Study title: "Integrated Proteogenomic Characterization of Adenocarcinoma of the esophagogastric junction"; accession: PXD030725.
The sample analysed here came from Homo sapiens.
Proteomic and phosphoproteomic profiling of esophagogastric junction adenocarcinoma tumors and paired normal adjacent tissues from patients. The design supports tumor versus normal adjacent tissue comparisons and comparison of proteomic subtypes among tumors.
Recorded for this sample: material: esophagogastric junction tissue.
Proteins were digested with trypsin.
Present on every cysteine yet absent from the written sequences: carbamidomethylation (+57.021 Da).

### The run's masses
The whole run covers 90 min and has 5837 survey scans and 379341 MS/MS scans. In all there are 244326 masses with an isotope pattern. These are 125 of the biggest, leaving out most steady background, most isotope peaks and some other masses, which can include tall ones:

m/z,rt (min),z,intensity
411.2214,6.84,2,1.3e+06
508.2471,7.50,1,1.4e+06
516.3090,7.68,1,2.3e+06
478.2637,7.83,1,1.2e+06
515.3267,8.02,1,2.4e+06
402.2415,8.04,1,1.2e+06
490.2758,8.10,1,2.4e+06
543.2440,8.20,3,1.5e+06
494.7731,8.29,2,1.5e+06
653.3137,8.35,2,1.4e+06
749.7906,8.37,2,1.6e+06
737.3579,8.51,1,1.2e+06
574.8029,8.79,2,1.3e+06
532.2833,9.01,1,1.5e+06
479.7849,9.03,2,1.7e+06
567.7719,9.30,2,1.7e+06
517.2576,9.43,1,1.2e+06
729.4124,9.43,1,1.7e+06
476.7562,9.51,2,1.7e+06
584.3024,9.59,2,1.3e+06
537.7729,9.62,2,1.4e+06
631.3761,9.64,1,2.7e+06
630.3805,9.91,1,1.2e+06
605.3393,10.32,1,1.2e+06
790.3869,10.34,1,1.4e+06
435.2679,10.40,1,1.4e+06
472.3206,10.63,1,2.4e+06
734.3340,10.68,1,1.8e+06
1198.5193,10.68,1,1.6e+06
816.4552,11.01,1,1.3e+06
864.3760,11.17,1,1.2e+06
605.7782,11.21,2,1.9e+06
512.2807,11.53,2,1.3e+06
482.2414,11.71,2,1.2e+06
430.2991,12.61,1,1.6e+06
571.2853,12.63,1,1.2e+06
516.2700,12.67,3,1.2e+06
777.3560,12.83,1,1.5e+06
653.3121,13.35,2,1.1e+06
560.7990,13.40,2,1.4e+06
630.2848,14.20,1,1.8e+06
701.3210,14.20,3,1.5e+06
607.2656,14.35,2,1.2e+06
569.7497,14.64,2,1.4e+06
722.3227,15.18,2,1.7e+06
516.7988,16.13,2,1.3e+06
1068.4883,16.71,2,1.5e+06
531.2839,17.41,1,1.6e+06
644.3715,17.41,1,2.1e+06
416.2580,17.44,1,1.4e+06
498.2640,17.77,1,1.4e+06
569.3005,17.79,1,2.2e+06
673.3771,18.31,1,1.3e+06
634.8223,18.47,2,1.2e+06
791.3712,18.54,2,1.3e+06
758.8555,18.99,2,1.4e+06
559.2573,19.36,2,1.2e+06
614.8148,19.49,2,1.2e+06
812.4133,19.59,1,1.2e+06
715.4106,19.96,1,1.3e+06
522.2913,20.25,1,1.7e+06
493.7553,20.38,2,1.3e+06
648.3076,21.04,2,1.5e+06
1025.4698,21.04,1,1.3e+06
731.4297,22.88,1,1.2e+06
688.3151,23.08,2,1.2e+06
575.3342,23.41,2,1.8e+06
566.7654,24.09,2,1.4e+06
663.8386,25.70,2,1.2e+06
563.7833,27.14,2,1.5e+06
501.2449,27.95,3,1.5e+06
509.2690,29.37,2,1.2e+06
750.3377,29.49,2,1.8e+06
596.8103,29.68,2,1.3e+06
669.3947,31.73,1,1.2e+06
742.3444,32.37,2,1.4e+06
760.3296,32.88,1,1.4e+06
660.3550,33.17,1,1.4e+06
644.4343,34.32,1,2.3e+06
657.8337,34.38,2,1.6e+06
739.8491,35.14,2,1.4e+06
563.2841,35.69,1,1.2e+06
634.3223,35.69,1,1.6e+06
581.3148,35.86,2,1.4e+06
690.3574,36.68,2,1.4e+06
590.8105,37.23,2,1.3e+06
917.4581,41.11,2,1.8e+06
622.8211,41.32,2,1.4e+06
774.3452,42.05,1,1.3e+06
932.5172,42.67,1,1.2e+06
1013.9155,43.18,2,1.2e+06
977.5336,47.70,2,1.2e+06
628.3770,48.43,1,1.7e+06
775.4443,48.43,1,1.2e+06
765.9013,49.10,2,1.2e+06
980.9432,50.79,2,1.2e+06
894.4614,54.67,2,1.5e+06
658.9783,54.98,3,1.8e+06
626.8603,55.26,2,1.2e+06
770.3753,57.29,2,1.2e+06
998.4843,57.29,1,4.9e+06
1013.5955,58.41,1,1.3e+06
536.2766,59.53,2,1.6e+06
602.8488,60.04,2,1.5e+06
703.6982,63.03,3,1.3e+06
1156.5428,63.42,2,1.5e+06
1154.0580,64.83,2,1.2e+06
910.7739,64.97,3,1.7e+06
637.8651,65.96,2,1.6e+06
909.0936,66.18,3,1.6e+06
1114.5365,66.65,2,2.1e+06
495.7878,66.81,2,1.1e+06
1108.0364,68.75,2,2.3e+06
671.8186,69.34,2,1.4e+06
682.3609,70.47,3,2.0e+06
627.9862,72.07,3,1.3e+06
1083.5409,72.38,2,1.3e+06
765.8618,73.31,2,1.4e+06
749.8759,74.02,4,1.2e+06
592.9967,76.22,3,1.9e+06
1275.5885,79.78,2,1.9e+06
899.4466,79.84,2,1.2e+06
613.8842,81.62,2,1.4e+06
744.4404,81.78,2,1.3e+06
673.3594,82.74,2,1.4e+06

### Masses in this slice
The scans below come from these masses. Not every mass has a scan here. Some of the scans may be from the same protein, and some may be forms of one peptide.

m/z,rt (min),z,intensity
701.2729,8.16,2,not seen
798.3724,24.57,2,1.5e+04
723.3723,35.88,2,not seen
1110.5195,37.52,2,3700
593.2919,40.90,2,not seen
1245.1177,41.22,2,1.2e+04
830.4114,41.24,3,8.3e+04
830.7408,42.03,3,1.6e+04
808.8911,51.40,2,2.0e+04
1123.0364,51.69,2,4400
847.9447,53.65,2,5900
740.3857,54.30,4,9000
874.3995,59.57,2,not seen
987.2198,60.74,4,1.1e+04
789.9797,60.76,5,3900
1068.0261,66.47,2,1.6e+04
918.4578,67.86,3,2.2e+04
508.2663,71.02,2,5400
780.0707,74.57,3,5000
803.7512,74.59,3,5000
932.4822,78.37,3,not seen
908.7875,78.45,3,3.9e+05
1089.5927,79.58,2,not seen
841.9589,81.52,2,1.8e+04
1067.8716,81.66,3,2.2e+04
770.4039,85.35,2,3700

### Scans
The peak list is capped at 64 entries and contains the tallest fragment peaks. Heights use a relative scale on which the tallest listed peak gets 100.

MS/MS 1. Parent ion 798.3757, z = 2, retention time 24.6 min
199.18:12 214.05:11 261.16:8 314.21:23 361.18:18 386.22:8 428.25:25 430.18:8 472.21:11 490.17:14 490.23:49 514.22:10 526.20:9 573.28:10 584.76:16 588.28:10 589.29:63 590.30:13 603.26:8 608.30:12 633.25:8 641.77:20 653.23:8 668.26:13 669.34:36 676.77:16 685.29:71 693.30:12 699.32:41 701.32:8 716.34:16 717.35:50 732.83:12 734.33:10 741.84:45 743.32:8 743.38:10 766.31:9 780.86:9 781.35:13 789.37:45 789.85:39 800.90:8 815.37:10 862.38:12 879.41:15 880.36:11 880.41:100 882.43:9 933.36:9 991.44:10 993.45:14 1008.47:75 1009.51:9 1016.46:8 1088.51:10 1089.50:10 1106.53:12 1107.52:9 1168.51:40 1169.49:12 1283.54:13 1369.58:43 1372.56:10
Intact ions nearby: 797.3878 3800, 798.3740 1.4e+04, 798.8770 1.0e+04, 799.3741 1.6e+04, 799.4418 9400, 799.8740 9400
Sequence: ILSNCQYQVEEGR (99%)
Marked peaks: y3 at 361.18 | y4 at 490.23 | y5 at 589.29 | y6 at 717.35 | y7 at 880.41 | y8 at 1008.47 | y9 at 1168.51 | y9(2+) at 584.76 | y10(2+) at 641.77 | y11 at 1369.58 | y11(2+) at 685.29 | y12(2+) at 741.84 | b3 at 314.21 | b4 at 428.25 | b5 at 588.28 | b6 at 716.34 | b7 at 879.41 | b9 at 1106.53 | y4-H2O at 472.21 | y8-NH3 at 991.44 | y10-NH3(2+) at 633.25 | y11-NH3(2+) at 676.77 | y12-H2O(2+) at 732.83 | b6-NH3 at 699.32 | b7-NH3 at 862.38 | b9-H2O at 1088.51 | b9-NH3 at 1089.50 | a2 at 199.18 | precursor-H2O(2+) at 789.37 | precursor-NH3(2+) at 789.85 | int. SNCQ at 490.17

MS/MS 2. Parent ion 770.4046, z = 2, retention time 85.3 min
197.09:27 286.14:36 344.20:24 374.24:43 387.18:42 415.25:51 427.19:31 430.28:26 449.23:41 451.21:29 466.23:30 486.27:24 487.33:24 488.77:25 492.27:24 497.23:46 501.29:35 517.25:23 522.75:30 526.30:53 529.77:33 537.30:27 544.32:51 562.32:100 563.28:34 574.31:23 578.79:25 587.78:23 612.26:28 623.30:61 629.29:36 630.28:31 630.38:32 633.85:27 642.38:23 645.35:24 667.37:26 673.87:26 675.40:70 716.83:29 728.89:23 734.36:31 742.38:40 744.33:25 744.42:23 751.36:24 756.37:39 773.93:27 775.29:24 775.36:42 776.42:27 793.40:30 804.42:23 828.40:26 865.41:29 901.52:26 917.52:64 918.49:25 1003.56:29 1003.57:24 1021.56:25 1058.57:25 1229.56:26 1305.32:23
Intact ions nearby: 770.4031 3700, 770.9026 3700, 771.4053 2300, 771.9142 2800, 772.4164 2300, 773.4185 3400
Sequence: LLSTFLNQTGLDAF (70%); anything else (30%)
Marked peaks: y6 at 623.30 | y7 at 751.36 | y8 at 865.41 | b4 at 415.25 | b5 at 562.32 | b6 at 675.40 | b8 at 917.52 | b5-H2O at 544.32 | b10-NH3 at 1058.57 | int. GLD at 286.14

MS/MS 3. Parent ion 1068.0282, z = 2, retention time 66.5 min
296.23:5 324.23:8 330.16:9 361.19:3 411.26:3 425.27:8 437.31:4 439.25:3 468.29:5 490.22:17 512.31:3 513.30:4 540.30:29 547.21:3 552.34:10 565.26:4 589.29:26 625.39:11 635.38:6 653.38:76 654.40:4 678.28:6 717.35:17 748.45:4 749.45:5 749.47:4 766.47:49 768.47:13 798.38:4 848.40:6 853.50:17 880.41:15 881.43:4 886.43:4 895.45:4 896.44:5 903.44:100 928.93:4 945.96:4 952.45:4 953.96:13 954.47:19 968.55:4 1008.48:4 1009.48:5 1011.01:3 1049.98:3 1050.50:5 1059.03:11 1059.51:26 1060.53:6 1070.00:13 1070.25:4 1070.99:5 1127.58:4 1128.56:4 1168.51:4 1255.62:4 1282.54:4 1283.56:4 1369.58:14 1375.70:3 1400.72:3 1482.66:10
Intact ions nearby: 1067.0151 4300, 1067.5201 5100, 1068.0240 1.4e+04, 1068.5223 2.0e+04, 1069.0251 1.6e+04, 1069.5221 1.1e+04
Compared with scan 1, this peptide measures about 539.30 Da heavier. The peaks in common include that scan's y3, y4, y5, y6, y7, y8, y9 and y11. Shifted by that mass: that scan's b3 to 853.50 (b8 here), b5 to 1127.58 (b10 here), b6 to 1255.62 (b11 here).
Sequence: DLTPLILSNCQYQVEEGR (99%)
Marked peaks: y3 at 361.19 | y4 at 490.22 | y5 at 589.29 | y6 at 717.35 | y7 at 880.41 | y8 at 1008.48 | y9 at 1168.51 | y10 at 1282.54 | y11 at 1369.58 | y12 at 1482.66 | y13(2+) at 798.38 | y15(2+) at 903.44 | y16(2+) at 953.96 | b3 at 330.16 | b5 at 540.30 | b6 at 653.38 | b7 at 766.47 | b8 at 853.50 | b10 at 1127.58 | b11 at 1255.62 | b6-H2O at 635.38 | b7-H2O at 748.45 | a5 at 512.31 | a6 at 625.39 | precursor-H2O(2+) at 1059.03 | precursor-NH3(2+) at 1059.51 | int. PLI at 324.23 | int. LTPL at 425.27 | int. PLIL at 437.31 | y8 isotope at 1009.48

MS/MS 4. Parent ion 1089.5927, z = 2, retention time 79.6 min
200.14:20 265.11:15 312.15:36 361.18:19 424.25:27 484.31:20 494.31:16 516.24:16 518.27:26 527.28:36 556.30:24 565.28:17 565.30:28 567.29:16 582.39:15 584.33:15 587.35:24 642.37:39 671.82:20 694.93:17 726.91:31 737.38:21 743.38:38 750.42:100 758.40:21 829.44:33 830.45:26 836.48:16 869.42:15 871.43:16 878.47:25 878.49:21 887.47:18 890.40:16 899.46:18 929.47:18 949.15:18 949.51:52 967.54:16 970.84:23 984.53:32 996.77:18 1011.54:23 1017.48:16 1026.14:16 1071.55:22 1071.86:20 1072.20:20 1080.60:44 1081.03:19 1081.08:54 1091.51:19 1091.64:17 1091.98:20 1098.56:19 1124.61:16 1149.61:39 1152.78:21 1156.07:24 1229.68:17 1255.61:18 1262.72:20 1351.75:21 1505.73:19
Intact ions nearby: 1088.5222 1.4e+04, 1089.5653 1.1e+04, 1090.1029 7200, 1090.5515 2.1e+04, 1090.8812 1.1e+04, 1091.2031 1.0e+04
Sequence: QVTITGSAASISLAQYLIN(deam)AR (60%); anything else (40%)
Marked peaks: y3 at 361.18 | y5 at 587.35 | y6 at 750.42 | y7 at 878.47 | y8 at 949.51 | y10 at 1149.61 | y11 at 1262.72 | b8 at 758.40 | b9 at 829.44 | b13 at 1229.68 | b3-NH3 at 312.15 | b4-H2O at 424.25 | b10-NH3 at 899.46 | b11-H2O at 1011.54 | b12-H2O at 1098.56 | a2 at 200.14 | precursor-H2O(2+) at 1080.60 | precursor-NH3(2+) at 1081.08

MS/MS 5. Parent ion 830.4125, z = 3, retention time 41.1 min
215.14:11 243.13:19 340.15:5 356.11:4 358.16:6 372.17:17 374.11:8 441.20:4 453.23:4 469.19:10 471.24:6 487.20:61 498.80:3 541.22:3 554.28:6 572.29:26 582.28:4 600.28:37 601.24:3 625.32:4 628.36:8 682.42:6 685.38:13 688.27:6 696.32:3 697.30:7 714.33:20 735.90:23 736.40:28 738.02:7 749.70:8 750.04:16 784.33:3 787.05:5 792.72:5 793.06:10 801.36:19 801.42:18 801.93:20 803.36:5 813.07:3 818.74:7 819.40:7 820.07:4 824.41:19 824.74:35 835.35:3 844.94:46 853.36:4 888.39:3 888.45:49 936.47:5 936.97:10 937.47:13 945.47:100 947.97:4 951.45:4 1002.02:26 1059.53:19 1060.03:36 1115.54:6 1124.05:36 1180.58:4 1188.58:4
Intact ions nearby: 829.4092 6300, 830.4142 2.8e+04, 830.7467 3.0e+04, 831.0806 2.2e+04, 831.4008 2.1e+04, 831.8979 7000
Sequence: LEEDINSSMTNSTAASRPPVTLR (99%)
Marked peaks: y6 at 682.42 | y9(2+) at 498.80 | y12(2+) at 628.36 | y13(2+) at 685.38 | y14(2+) at 735.90 | y15(2+) at 801.42 | y16(2+) at 844.94 | y17(2+) at 888.45 | y18(2+) at 945.47 | y19(2+) at 1002.02 | y20(2+) at 1059.53 | y21(2+) at 1124.05 | y21(3+) at 749.70 | y22(3+) at 792.72 | b2 at 243.13 | b3 at 372.17 | b4 at 487.20 | b5 at 600.28 | b6 at 714.33 | b7 at 801.36 | b8 at 888.39 | y18-H2O(2+) at 936.47 | y18-NH3(2+) at 936.97 | y21-NH3(2+) at 1115.54 | b4-H2O at 469.19 | b5-H2O at 582.28 | b6-H2O at 696.32 | b6-NH3 at 697.30 | b7-NH3 at 784.33 | a2 at 215.14 | a5 at 572.29 | precursor-H2O(3+) at 824.41 | precursor-NH3(3+) at 824.74 | int. EDI-H2O at 340.15 | int. EED-H2O at 356.11 | int. EDI at 358.16 | int. EED at 374.11 | y14(2+) isotope at 736.40 | y21(3+) isotope at 750.04 | y22(3+) isotope at 793.06 | y15(2+) isotope at 801.93 | y18-NH3(2+) isotope at 937.47 | y20(2+) isotope at 1060.03

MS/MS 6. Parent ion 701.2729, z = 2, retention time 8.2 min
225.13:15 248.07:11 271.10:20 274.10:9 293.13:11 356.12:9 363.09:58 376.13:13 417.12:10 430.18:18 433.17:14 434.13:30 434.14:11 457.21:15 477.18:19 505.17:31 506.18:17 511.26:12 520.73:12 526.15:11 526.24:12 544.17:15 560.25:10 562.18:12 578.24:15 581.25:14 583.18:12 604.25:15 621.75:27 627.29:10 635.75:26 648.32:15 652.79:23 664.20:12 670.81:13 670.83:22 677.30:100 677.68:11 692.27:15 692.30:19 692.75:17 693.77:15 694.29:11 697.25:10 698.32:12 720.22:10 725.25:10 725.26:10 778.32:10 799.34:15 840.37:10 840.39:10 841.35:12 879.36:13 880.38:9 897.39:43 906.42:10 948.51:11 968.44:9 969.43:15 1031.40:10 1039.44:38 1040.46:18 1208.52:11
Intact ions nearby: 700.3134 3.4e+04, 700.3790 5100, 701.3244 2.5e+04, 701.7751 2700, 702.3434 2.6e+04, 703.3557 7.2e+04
Sequence: CSDAAGYPHATHD (99%)
Marked peaks: y2 at 271.10 | y6 at 677.30 | y7 at 840.37 | y8 at 897.39 | y9 at 968.44 | y10 at 1039.44 | b2 at 248.07 | b3 at 363.09 | b4 at 434.14 | b5 at 505.17 | b6 at 562.18 | b7 at 725.26 | y8-H2O at 879.36 | b6-H2O at 544.17 | precursor-H2O(2+) at 692.27 | precursor-NH3(2+) at 692.75

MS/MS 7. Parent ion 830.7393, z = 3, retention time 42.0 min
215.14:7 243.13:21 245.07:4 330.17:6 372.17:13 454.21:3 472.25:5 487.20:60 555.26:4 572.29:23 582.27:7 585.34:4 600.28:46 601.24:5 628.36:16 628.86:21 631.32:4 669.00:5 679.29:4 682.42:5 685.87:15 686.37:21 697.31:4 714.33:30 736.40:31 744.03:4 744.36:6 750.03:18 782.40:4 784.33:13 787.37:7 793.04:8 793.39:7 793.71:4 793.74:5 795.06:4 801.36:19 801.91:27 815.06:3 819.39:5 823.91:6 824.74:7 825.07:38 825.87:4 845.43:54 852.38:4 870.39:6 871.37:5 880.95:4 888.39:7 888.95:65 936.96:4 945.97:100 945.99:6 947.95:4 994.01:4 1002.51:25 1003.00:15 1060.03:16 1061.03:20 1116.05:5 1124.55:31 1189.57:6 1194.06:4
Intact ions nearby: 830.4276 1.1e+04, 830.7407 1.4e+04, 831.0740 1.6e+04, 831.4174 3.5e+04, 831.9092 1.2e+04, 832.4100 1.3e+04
Relative to scan 5, this peptide measures about 0.98 Da heavier. Recurring here: that scan's b3, b4, b5, b6, b7, b8, y6 and y12(2+). Moved by the same mass, divided by the ion's charge: that scan's y13(2+) to 685.87, y14(2+) to 736.40, y15(2+) to 801.91, y16(2+) to 845.43, y17(2+) to 888.95.
Sequence: LEEDINSSMTN(deam)STAASRPPVTLR (90%)
Marked peaks: y6 at 682.42 | y12(2+) at 628.36 | y13(2+) at 685.87 | y14(2+) at 736.40 | y15(2+) at 801.91 | y16(2+) at 845.43 | y17(2+) at 888.95 | y18(2+) at 945.97 | y19(2+) at 1002.51 | y20(2+) at 1060.03 | y21(2+) at 1124.55 | y21(3+) at 750.03 | y22(3+) at 793.04 | b2 at 243.13 | b3 at 372.17 | b4 at 487.20 | b5 at 600.28 | b6 at 714.33 | b7 at 801.36 | b8 at 888.39 | y15-NH3(2+) at 793.39 | y18-H2O(2+) at 936.96 | y19-NH3(2+) at 994.01 | b5-H2O at 582.27 | b6-NH3 at 697.31 | b7-NH3 at 784.33 | b8-H2O at 870.39 | b8-NH3 at 871.37 | a2 at 215.14 | a5 at 572.29 | precursor-H2O(3+) at 824.74 | precursor-NH3(3+) at 825.07 | int. ED at 245.07 | y12(2+) isotope at 628.86 | y13(2+) isotope at 686.37

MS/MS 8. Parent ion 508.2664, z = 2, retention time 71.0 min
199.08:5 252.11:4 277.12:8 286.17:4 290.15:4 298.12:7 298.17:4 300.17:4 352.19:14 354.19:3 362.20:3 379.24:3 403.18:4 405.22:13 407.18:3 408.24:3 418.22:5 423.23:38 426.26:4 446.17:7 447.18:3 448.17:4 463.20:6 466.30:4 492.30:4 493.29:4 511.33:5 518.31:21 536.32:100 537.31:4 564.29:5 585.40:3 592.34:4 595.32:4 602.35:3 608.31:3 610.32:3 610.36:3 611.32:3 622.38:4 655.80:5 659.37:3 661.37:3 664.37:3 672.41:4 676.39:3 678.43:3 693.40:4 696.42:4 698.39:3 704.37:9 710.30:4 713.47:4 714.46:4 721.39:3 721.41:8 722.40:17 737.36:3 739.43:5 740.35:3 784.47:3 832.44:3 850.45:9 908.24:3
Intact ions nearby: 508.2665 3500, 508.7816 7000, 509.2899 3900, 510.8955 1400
Sequence: HTIALWQF (95%)
Marked peaks: b3 at 352.19 | b4 at 423.23 | b5 at 536.32 | b6 at 722.40 | b7 at 850.45 | y2-NH3 at 277.12 | y3-NH3 at 463.20 | b4-H2O at 405.22 | b5-H2O at 518.31 | b6-H2O at 704.37 | b7-H2O at 832.44 | int. TIA at 286.17 | int. LW at 300.17

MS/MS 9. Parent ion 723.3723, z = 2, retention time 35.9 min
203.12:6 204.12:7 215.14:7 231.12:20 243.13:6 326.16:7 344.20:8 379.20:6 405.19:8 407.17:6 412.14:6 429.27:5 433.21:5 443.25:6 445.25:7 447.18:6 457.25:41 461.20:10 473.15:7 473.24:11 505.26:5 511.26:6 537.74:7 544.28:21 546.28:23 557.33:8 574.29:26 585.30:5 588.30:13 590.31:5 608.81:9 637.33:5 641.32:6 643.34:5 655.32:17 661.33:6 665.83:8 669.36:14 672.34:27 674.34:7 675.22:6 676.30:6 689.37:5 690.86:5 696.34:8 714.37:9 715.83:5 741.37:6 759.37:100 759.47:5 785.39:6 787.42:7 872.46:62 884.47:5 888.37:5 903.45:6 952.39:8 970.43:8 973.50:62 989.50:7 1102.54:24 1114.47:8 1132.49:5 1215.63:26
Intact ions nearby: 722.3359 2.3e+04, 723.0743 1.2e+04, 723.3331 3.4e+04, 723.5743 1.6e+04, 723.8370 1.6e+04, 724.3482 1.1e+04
Sequence: VMLETLSQSPQGR (99%)
Marked peaks: y4 at 457.25 | y5 at 544.28 | y6 at 672.34 | y7 at 759.37 | y8 at 872.46 | y9 at 973.50 | y10 at 1102.54 | y11 at 1215.63 | b2 at 231.12 | b3 at 344.20 | b4 at 473.24 | b5 at 574.29 | b9 at 989.50 | y6-NH3 at 655.32 | y7-H2O at 741.37 | b6-H2O at 669.36 | precursor-H2O(2+) at 714.37 | int. TL at 215.14 | int. LE at 243.13

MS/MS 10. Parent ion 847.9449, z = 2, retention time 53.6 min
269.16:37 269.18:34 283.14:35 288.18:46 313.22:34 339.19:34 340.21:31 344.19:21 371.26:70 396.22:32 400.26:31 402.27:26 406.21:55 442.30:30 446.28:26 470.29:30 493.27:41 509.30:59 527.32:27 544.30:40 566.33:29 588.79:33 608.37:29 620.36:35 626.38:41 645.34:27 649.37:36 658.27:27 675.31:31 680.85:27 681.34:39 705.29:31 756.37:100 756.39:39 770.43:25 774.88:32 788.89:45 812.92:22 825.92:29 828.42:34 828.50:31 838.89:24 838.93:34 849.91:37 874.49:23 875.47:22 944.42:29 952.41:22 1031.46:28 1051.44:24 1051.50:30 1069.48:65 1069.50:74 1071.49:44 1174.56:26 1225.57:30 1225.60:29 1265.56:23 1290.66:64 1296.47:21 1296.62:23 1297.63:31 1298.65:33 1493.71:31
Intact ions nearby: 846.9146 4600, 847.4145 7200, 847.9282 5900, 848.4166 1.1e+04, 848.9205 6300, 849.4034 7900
Sequence: AITIAGVPQSVTECVK plus a sodium ion in place of a proton (+21.982 Da), site not determined (40%); anything else (60%)
Marked peaks: y3 at 406.21 | y5 at 658.27 | y9 at 1069.50 | y11 at 1225.60 | y12 at 1296.62 | b5 at 470.29 | b6 at 527.32 | b7 at 626.38 | y9-H2O at 1051.50 | y14-NH3 at 1493.71 | b6-H2O at 509.30 | b7-H2O at 608.37 | a5 at 442.30 | precursor-H2O(2+) at 838.93 | y12 isotope at 1297.63

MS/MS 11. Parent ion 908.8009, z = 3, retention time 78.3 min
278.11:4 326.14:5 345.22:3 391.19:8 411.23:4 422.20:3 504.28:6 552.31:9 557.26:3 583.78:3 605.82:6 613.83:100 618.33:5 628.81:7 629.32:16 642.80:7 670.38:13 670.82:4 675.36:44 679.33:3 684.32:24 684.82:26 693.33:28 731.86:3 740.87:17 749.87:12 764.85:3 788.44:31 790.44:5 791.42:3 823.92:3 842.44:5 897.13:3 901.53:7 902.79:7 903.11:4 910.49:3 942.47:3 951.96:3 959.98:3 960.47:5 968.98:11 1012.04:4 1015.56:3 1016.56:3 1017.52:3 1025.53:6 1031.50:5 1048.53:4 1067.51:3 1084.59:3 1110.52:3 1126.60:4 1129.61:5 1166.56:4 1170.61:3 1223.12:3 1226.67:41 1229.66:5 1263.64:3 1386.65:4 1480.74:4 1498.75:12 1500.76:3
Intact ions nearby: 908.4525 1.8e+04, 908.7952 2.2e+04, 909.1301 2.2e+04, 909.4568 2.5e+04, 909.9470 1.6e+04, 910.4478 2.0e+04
Sequence: SLDASTQTTHELTIPNNLIGCIIGR (90%)
Marked peaks: y3 at 345.22 | y5 at 618.33 | y6 at 675.36 | y7 at 788.44 | y8 at 901.53 | y9 at 1015.56 | y10 at 1129.61 | y11 at 1226.67 | y11(2+) at 613.83 | y12(2+) at 670.38 | y16(2+) at 910.49 | b12(2+) at 642.80 | b13(2+) at 693.33 | b14 at 1498.75 | b14(2+) at 749.87 | b18(2+) at 968.98 | b19(2+) at 1025.53 | b6-H2O at 557.26 | b13-H2O(2+) at 684.32 | b13-NH3(2+) at 684.82 | b14-H2O at 1480.74 | b14-H2O(2+) at 740.87 | b18-H2O(2+) at 959.98 | b18-NH3(2+) at 960.47 | precursor-H2O(3+) at 902.79 | int. PNNLI at 552.31 | y9 isotope at 1016.56

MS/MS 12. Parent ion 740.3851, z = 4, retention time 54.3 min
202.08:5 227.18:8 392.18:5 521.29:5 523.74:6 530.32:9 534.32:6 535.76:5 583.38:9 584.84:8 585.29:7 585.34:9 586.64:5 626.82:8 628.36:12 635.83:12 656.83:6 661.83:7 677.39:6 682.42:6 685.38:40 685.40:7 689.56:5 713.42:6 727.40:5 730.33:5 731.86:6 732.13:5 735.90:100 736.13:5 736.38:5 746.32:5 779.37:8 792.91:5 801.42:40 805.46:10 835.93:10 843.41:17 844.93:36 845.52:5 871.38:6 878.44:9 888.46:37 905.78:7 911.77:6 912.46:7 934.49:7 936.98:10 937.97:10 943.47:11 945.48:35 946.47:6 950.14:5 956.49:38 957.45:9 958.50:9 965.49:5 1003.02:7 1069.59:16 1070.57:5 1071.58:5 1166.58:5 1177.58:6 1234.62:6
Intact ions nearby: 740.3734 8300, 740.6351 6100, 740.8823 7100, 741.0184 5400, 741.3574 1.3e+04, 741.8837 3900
Relative to scan 5, this peptide measures about 469.30 Da heavier. Shared peaks include scan 5's y6, y12(2+), y13(2+), y14(2+), y15(2+), y16(2+), y17(2+) and y18(2+). Moved by the same mass: that scan's b4 to 956.49 (b8 here), b5 to 1069.59 (b9 here).
Sequence: IIDKLEEDINSSMTNSTAASRPPVTLR (99%)
Marked peaks: y6 at 682.42 | y10(2+) at 534.32 | y11(2+) at 584.84 | y12(2+) at 628.36 | y13(2+) at 685.38 | y14(2+) at 735.90 | y15(2+) at 801.42 | y16(2+) at 844.93 | y17(2+) at 888.46 | y18(2+) at 945.48 | b2 at 227.18 | b5 at 583.38 | b8 at 956.49 | b9 at 1069.59 | b11(2+) at 635.83 | y14-NH3(2+) at 727.40 | y15-NH3(2+) at 792.91 | y16-H2O(2+) at 835.93 | b10-NH3 at 1166.58 | b11-H2O(2+) at 626.82 | b15-H2O(2+) at 843.41 | precursor-NH3(4+) at 736.13 | y11(2+) isotope at 585.34 | precursor-NH3(4+) isotope at 736.38

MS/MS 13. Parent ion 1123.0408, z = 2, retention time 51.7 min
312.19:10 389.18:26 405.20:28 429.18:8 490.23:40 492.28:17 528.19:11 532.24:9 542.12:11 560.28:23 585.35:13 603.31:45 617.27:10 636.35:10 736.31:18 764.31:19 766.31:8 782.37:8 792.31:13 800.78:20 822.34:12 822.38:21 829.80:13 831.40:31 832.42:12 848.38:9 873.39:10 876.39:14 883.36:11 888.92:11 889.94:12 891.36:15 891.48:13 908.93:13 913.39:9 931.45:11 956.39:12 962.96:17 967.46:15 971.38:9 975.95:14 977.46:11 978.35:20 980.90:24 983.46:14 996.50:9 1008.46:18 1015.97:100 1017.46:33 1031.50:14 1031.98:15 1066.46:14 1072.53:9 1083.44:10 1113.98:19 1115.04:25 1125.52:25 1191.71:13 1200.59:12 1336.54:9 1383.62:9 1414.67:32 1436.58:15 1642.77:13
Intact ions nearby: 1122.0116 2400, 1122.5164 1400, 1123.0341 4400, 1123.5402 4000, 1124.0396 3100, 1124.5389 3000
Sequence: TIPYQPMPASSPVICAGGQDR (85%); anything else (15%)
Marked peaks: y5 at 532.24 | y8 at 876.39 | y10 at 1072.53 | y14 at 1414.67 | y18(2+) at 967.46 | y19(2+) at 1015.97 | b3 at 312.19 | b5 at 603.31 | b7 at 831.40 | b15 at 1642.77 | int. PYQ at 389.18 | int. PYQPM at 617.27

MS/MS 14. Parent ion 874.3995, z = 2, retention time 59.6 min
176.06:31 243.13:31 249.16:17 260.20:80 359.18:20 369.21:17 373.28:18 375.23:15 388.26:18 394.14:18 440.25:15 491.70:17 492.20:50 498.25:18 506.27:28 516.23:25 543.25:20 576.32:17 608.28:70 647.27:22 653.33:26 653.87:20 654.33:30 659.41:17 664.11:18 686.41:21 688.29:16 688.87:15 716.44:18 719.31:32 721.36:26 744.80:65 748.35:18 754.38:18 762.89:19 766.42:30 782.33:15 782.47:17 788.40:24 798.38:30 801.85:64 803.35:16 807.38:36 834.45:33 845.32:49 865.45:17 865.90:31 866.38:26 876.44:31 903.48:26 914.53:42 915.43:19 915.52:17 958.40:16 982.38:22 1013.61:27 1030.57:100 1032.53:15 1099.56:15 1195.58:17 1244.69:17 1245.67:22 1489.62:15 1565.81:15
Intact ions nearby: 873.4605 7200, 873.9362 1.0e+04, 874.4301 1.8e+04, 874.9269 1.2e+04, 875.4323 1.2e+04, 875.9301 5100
Sequence: HDWNYEHLFMDIK (99%)
Marked peaks: y2 at 260.20 | y3 at 375.23 | y4 at 506.27 | y5 at 653.33 | y6 at 766.42 | y7 at 903.48 | y8 at 1032.53 | y9 at 1195.58 | y11(2+) at 748.35 | b6 at 845.32 | b7 at 982.38 | b7(2+) at 491.70 | b11(2+) at 744.80 | precursor-NH3(2+) at 865.90

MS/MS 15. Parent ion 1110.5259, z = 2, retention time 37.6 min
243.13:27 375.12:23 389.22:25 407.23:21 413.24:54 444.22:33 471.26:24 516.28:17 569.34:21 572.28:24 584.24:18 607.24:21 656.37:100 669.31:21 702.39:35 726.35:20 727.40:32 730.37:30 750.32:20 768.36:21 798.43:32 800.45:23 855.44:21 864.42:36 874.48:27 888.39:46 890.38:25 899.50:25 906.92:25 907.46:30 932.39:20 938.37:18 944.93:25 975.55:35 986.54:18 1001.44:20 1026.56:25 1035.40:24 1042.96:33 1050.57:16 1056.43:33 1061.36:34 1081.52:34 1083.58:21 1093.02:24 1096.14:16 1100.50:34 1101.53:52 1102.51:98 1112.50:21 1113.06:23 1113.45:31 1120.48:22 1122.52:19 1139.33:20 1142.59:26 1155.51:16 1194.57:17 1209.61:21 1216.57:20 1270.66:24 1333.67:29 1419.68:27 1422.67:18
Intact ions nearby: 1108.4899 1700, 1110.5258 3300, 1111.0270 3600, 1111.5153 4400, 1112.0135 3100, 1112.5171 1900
Relative to scan 5, this peptide measures about 269.18 Da lighter. Recurring here: that scan's b2 and b8. Shifted by that mass: scan 5's y6 to 413.24 (y4 here).
Sequence: LEEDINSSMTNSTAASRPPVT (98%)
Marked peaks: y4 at 413.24 | y5 at 569.34 | y6 at 656.37 | y7 at 727.40 | y9 at 899.50 | y10 at 986.54 | y14 at 1419.68 | b2 at 243.13 | b8 at 888.39 | b10 at 1120.48 | b9-H2O at 1001.44 | precursor-H2O(2+) at 1101.53

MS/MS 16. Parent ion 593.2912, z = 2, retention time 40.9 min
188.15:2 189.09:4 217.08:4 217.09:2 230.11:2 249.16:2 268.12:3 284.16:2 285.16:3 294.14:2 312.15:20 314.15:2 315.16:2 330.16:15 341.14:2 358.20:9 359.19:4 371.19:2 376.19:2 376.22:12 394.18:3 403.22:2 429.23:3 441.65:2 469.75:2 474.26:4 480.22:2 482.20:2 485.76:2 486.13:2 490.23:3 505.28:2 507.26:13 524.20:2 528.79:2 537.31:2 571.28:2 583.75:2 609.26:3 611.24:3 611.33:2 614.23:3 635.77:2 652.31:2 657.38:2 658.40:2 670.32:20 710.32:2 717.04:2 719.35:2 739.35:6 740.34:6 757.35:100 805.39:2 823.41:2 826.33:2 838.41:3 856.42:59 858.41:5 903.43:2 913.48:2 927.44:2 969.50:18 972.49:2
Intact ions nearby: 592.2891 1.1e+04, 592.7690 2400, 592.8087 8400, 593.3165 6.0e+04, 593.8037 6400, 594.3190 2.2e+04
Sequence: DTLVSYMQTK (99%)
Marked peaks: y3 at 376.22 | y4 at 507.26 | y5 at 670.32 | y6 at 757.35 | y7 at 856.42 | y8 at 969.50 | b2 at 217.09 | b3 at 330.16 | b4 at 429.23 | y3-H2O at 358.20 | y3-NH3 at 359.19 | y4-NH3 at 490.23 | y5-H2O at 652.31 | y6-H2O at 739.35 | y7-H2O at 838.41 | b3-H2O at 312.15 | a2 at 189.09

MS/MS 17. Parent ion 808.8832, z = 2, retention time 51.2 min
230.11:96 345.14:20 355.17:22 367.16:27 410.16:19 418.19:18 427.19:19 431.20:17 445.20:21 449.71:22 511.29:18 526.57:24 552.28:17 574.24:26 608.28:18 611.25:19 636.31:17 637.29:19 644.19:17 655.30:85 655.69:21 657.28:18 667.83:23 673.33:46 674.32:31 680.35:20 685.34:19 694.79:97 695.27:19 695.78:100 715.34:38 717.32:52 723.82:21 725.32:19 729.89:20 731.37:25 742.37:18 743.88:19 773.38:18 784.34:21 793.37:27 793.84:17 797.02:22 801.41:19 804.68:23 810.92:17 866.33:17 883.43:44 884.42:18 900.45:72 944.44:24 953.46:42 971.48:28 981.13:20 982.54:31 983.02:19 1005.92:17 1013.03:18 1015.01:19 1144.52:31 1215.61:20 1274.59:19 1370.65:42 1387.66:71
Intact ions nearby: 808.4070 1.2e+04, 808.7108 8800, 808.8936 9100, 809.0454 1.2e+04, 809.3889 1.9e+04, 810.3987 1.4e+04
Sequence: ESTGAQVQVAGDMLPN (40%); anything else (60%)
Marked peaks: y2 at 230.11 | y7 at 717.32 | y9 at 944.44 | b6 at 574.24 | b7 at 673.33 | b9 at 900.45 | b10 at 971.48 | b14 at 1387.66 | b7-H2O at 655.30 | b8-NH3 at 784.34 | b9-NH3 at 883.43 | b10-H2O at 953.46 | b14-NH3 at 1370.65

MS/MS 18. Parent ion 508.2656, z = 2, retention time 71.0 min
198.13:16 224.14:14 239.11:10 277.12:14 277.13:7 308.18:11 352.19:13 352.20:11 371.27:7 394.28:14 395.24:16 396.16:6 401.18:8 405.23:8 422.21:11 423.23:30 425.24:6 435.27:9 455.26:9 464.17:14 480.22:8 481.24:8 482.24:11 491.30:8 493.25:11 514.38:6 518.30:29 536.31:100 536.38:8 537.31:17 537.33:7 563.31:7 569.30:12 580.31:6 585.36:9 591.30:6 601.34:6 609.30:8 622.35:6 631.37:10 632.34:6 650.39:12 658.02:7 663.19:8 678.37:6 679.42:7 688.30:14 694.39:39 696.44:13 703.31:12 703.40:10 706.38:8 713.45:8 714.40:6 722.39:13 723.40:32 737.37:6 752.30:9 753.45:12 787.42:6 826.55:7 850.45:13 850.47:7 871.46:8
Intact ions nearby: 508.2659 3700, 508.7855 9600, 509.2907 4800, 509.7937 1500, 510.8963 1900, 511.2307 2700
The same precursor as scan 8 and at about the same time. The peaks in common include that scan's b3, b4, b5, b6 and b7.
Sequence: HTIALWQF (99%)
Marked peaks: y3 at 480.22 | b2 at 239.11 | b3 at 352.20 | b4 at 423.23 | b5 at 536.31 | b6 at 722.39 | b7 at 850.45 | y2-NH3 at 277.12 | b4-H2O at 405.23 | b5-H2O at 518.30 | a4 at 395.24

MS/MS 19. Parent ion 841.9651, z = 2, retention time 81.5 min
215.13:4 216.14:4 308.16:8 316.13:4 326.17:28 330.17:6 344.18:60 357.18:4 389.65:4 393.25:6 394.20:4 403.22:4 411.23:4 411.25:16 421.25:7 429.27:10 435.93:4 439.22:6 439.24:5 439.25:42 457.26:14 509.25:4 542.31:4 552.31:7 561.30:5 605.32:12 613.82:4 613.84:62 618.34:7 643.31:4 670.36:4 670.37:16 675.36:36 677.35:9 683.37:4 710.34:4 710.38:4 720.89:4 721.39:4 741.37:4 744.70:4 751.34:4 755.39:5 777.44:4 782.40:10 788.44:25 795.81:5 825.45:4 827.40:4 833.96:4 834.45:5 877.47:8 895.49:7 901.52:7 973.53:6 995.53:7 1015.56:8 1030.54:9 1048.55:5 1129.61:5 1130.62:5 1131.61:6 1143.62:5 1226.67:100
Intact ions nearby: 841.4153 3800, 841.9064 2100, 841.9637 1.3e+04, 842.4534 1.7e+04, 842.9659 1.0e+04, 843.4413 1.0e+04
Against scan 11, this peptide measures about 1041.47 Da lighter. Recurring here: scan 11's y6, y7, y8, y9, y10, y11, y11(2+) and y12(2+).
Sequence: ELTIPNNLIGCIIGR (99%)
Marked peaks: y5 at 618.34 | y6 at 675.36 | y7 at 788.44 | y8 at 901.52 | y9 at 1015.56 | y10 at 1129.61 | y11 at 1226.67 | y11(2+) at 613.84 | y12(2+) at 670.37 | y13(2+) at 720.89 | y14(2+) at 777.44 | b3 at 344.18 | b4 at 457.26 | b7 at 782.40 | b8 at 895.49 | y11-NH3(2+) at 605.32 | b3-H2O at 326.17 | b4-H2O at 439.25 | b8-H2O at 877.47 | b10-NH3 at 1048.55 | a4 at 429.27 | int. PNNLI at 552.31 | y13(2+) isotope at 721.39

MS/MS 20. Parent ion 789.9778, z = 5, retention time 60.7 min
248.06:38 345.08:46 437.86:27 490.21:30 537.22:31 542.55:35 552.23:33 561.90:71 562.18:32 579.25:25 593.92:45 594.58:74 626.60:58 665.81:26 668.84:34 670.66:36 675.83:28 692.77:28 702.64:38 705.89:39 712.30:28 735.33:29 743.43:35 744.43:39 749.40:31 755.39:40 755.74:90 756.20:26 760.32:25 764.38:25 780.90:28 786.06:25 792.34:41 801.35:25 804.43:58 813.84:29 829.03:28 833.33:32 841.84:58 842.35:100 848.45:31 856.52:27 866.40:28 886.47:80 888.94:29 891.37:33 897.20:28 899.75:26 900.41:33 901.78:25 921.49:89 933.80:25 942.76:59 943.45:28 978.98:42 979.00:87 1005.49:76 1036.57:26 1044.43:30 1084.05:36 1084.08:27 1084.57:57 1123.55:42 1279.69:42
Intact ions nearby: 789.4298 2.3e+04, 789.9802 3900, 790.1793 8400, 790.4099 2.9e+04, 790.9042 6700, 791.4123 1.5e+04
Sequence: CSDAAGYPHATHDLEGPPLDAYSIQGQHTISPLDLAK (90%)
Marked peaks: y7 at 743.43 | y8 at 856.52 | y12 at 1279.69 | y15(2+) at 804.43 | y17(2+) at 921.49 | y18(2+) at 979.00 | y20(2+) at 1084.08 | y21(3+) at 755.39 | b15(3+) at 542.55 | b16(2+) at 841.84 | b17(3+) at 593.92 | b3-H2O at 345.08

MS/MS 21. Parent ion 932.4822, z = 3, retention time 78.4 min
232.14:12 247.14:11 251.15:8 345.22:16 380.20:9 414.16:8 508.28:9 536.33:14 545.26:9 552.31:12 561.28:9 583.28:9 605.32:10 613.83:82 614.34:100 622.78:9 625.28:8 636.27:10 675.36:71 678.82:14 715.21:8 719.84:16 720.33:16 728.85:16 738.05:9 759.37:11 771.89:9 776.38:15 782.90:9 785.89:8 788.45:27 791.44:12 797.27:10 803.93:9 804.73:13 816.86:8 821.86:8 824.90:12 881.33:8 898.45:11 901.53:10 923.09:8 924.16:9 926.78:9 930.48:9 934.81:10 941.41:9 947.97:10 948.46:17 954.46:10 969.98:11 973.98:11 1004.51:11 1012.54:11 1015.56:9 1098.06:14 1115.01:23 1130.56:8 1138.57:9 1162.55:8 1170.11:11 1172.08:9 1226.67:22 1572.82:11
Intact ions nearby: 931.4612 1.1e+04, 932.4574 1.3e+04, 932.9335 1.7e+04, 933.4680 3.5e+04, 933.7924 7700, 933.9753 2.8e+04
Compared with scan 11, the neutral mass is about 71.04 Da heavier. Shared peaks include scan 11's y3, y6, y7, y8, y9, y11 and y11(2+). Shifted by that mass, divided by the ion's charge: that scan's b13(2+) to 728.85 (b14(2+) here), b18(2+) to 1004.51 (b19(2+) here).
Sequence: ASLDASTQTTHELTIPNNLIGCIIGR (90%)
Marked peaks: y2 at 232.14 | y3 at 345.22 | y6 at 675.36 | y7 at 788.45 | y8 at 901.53 | y9 at 1015.56 | y9(2+) at 508.28 | y11 at 1226.67 | y11(2+) at 613.83 | b6 at 545.26 | b14(2+) at 728.85 | b18(2+) at 947.97 | b19(2+) at 1004.51 | y11-NH3(2+) at 605.32 | b14-H2O(2+) at 719.84 | b14-NH3(2+) at 720.33 | b15-H2O(2+) at 776.38 | b16-H2O(2+) at 824.90 | int. PNNLI at 552.31 | y11(2+) isotope at 614.34

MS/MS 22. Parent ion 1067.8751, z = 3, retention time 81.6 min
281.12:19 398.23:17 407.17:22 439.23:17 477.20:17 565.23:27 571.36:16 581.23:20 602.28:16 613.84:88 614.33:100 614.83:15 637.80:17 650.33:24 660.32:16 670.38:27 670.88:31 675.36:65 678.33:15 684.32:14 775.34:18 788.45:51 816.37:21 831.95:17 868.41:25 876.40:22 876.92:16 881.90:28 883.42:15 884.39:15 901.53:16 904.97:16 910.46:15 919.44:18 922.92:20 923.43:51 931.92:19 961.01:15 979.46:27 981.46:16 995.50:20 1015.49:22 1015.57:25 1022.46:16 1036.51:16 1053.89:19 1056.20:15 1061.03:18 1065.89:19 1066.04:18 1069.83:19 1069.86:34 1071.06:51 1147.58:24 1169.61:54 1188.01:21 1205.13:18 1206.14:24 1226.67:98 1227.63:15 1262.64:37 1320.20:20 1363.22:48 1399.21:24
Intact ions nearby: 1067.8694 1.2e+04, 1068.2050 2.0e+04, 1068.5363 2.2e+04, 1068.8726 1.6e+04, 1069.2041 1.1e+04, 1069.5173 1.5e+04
Against scan 21, this peptide measures about 406.18 Da heavier. Recurring here: scan 21's y6, y7, y8, y9, y11 and y11(2+). Moved by the same mass, divided by the ion's charge: scan 21's b14(2+) to 931.92 (b17(2+) here).
Sequence: GYWASLDASTQTTHELTIPNNLIGCIIGR (90%)
Marked peaks: y6 at 675.36 | y7 at 788.45 | y8 at 901.53 | y9 at 1015.57 | y11 at 1226.67 | y11(2+) at 613.84 | y12(2+) at 670.38 | y17(2+) at 961.01 | y21(2+) at 1169.61 | y22(2+) at 1205.13 | y23(2+) at 1262.64 | b3 at 407.17 | b5 at 565.23 | b6 at 678.33 | b17(2+) at 931.92 | b6-H2O at 660.32 | b7-H2O at 775.34 | b17-H2O(2+) at 922.92 | b17-NH3(2+) at 923.43 | b18-H2O(2+) at 979.46 | a6 at 650.33 | int. IPNN at 439.23 | y11(2+) isotope at 614.33 | y12(2+) isotope at 670.88

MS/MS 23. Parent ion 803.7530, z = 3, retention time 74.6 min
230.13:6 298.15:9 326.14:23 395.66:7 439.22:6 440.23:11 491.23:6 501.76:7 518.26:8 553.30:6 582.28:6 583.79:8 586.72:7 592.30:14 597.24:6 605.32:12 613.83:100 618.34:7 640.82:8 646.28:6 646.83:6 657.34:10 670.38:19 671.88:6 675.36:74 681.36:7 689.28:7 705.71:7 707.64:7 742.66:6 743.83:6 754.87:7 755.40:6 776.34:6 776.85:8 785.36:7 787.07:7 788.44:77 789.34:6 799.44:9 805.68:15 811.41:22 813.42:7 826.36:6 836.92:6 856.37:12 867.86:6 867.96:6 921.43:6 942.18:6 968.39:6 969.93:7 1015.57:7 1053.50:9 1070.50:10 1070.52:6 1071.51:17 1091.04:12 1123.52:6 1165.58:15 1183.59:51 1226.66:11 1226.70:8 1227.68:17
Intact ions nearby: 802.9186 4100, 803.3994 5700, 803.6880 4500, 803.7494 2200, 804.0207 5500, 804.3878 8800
Against scan 11, the neutral mass is about 315.14 Da lighter. Recurring here: scan 11's y5, y6, y7, y9, y11, y11(2+) and y12(2+). Shifted by that mass, divided by the ion's charge: scan 11's b14 to 1183.59 (b11 here), b14(2+) to 592.30 (b11(2+) here), b18(2+) to 811.41 (b15(2+) here), b19(2+) to 867.96 (b16(2+) here).
Sequence: ASTQTTHELTIPNNLIGCIIGR (90%)
Marked peaks: y5 at 618.34 | y6 at 675.36 | y7 at 788.44 | y9 at 1015.57 | y11 at 1226.66 | y11(2+) at 613.83 | y12(2+) at 670.38 | b8 at 856.37 | b10 at 1070.50 | b11 at 1183.59 | b11(2+) at 592.30 | b12(2+) at 640.82 | b14(2+) at 754.87 | b15(2+) at 811.41 | b16(2+) at 867.96 | y11-NH3(2+) at 605.32 | b10-NH3 at 1053.50 | b11-H2O at 1165.58 | b11-NH3(2+) at 583.79 | int. PNN at 326.14

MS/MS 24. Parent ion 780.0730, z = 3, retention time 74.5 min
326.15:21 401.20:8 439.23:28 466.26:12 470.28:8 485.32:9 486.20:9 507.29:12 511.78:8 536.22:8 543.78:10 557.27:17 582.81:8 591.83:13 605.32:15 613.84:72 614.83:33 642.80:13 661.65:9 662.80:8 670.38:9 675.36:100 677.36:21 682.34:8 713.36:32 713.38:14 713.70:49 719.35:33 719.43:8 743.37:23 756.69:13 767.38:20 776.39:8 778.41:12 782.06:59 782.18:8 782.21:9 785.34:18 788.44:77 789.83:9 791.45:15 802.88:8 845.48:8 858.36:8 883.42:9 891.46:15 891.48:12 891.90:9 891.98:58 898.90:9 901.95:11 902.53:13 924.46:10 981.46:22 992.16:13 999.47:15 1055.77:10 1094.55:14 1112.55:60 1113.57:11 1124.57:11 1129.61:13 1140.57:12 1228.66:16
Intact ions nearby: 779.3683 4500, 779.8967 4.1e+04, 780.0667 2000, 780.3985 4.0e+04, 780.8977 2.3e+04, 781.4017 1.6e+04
Relative to scan 23, this peptide measures about 71.04 Da lighter. The two peak together, so the shorter may have broken off the longer in the ion source. Shared peaks include that scan's y6, y7, y11(2+) and y12(2+). Shifted by that mass, divided by the ion's charge: scan 23's b8 to 785.34 (b7 here), b10 to 999.47 (b9 here), b11 to 1112.55 (b10 here), b14(2+) to 719.35 (b13(2+) here).
Sequence: STQTTHELTIPNNLIGCIIGR (90%)
Marked peaks: y6 at 675.36 | y7 at 788.44 | y10 at 1129.61 | y11(2+) at 613.84 | y12(2+) at 670.38 | b7 at 785.34 | b9 at 999.47 | b10 at 1112.55 | b13(2+) at 719.35 | y11-NH3(2+) at 605.32 | b9-H2O at 981.46 | b10-H2O at 1094.55 | b14-NH3(2+) at 767.38 | int. PNN at 326.15 | int. IPNN at 439.23

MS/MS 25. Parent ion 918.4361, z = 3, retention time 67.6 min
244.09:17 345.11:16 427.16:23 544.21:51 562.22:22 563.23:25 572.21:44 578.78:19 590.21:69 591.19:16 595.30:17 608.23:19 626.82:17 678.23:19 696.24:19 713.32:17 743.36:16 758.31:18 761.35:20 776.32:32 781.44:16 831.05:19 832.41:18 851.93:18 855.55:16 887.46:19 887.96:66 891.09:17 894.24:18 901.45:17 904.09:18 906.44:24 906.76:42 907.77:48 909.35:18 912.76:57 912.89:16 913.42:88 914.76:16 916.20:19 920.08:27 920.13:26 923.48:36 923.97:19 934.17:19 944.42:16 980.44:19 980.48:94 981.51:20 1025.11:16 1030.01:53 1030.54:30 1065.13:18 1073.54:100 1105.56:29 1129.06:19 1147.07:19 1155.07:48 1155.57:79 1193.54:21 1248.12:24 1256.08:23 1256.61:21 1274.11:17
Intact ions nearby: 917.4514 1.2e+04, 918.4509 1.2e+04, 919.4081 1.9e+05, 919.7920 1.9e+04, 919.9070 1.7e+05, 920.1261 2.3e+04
Sequence: ENNSYSVDAAEVTELHVISYEVER (90%)
Marked peaks: y14(2+) at 851.93 | y15(2+) at 887.46 | y17(2+) at 980.48 | y18(2+) at 1030.01 | y19(2+) at 1073.54 | y20(2+) at 1155.07 | b2 at 244.09 | b5 at 608.23 | b8 at 909.35 | b4-H2O at 427.16 | b5-H2O at 590.21 | b6-NH3 at 678.23 | b7-H2O at 776.32 | precursor-NH3(3+) at 912.76 | y20(2+) isotope at 1155.57

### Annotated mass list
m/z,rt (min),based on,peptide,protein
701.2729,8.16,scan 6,CSDAAGYPHATHD,PCBP1
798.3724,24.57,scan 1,ILSNCQYQVEEGR,RNF213
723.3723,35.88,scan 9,VMLETLSQSPQGR,PCBP1
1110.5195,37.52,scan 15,LEEDINSSMTNSTAASRPPVT,PCBP1
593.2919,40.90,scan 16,DTLVSYMQTK,RNF213
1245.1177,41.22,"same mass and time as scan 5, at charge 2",LEEDINSSMTNSTAASRPPVTLR,PCBP1
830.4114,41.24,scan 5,LEEDINSSMTNSTAASRPPVTLR,PCBP1
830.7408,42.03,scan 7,LEEDINSSMTN(deam)STAASRPPVTLR,PCBP1
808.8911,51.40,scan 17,ESTGAQVQVAGDMLPN (only a guess),"PCBP1 (or a close relative), if the peptide is right"
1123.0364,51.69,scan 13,TIPYQPMPASSPVICAGGQDR,PCBP1
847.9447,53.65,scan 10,"AITIAGVPQSVTECVK, carrying a sodium ion in place of a proton (+21.982 Da) at an undetermined site (only a guess)","PCBP1, if the peptide is right"
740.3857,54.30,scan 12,IIDKLEEDINSSMTNSTAASRPPVTLR,PCBP1
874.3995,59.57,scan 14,HDWNYEHLFMDIK,RNF213
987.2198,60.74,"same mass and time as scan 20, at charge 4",CSDAAGYPHATHDLEGPPLDAYSIQGQHTISPLDLAK,PCBP1
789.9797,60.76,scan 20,CSDAAGYPHATHDLEGPPLDAYSIQGQHTISPLDLAK,PCBP1
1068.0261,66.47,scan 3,DLTPLILSNCQYQVEEGR,RNF213
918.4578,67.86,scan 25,ENNSYSVDAAEVTELHVISYEVER,RNF213
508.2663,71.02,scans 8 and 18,HTIALWQF,RNF213
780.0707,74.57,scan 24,STQTTHELTIPNNLIGCIIGR,PCBP1
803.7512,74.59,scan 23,ASTQTTHELTIPNNLIGCIIGR,PCBP1
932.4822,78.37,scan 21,ASLDASTQTTHELTIPNNLIGCIIGR,PCBP1
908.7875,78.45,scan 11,SLDASTQTTHELTIPNNLIGCIIGR,PCBP1
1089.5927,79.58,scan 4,QVTITGSAASISLAQYLIN(deam)AR (uncertain),"PCBP1, if the peptide is right"
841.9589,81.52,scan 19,ELTIPNNLIGCIIGR,PCBP1
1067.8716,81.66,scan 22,GYWASLDASTQTTHELTIPNNLIGCIIGR,PCBP1
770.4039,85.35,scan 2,LLSTFLNQTGLDAF (uncertain),"RNF213, if the peptide is right"

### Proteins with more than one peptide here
- Scans 1, 3, 8, 14, 16, 18 and 25: 6 peptides of E3 ubiquitin-protein ligase RNF213 (RNF213, Q63HN8). These scans cover residues 4904-4945, 4983-4995, 5074-5081 and 5160-5169 of its 5207 residues. Scan 2 may belong here too.
- Scans 5, 6, 7, 9, 11, 12, 13, 15, 19, 20, 21, 22, 23 and 24: 13 peptides of Poly(rC)-binding protein 1 (PCBP1, Q15365). These scans cover residues 75-101, 165-177, 180-237 and 269-297 of its 356 residues. Scans 4, 10 and 17 may belong here too.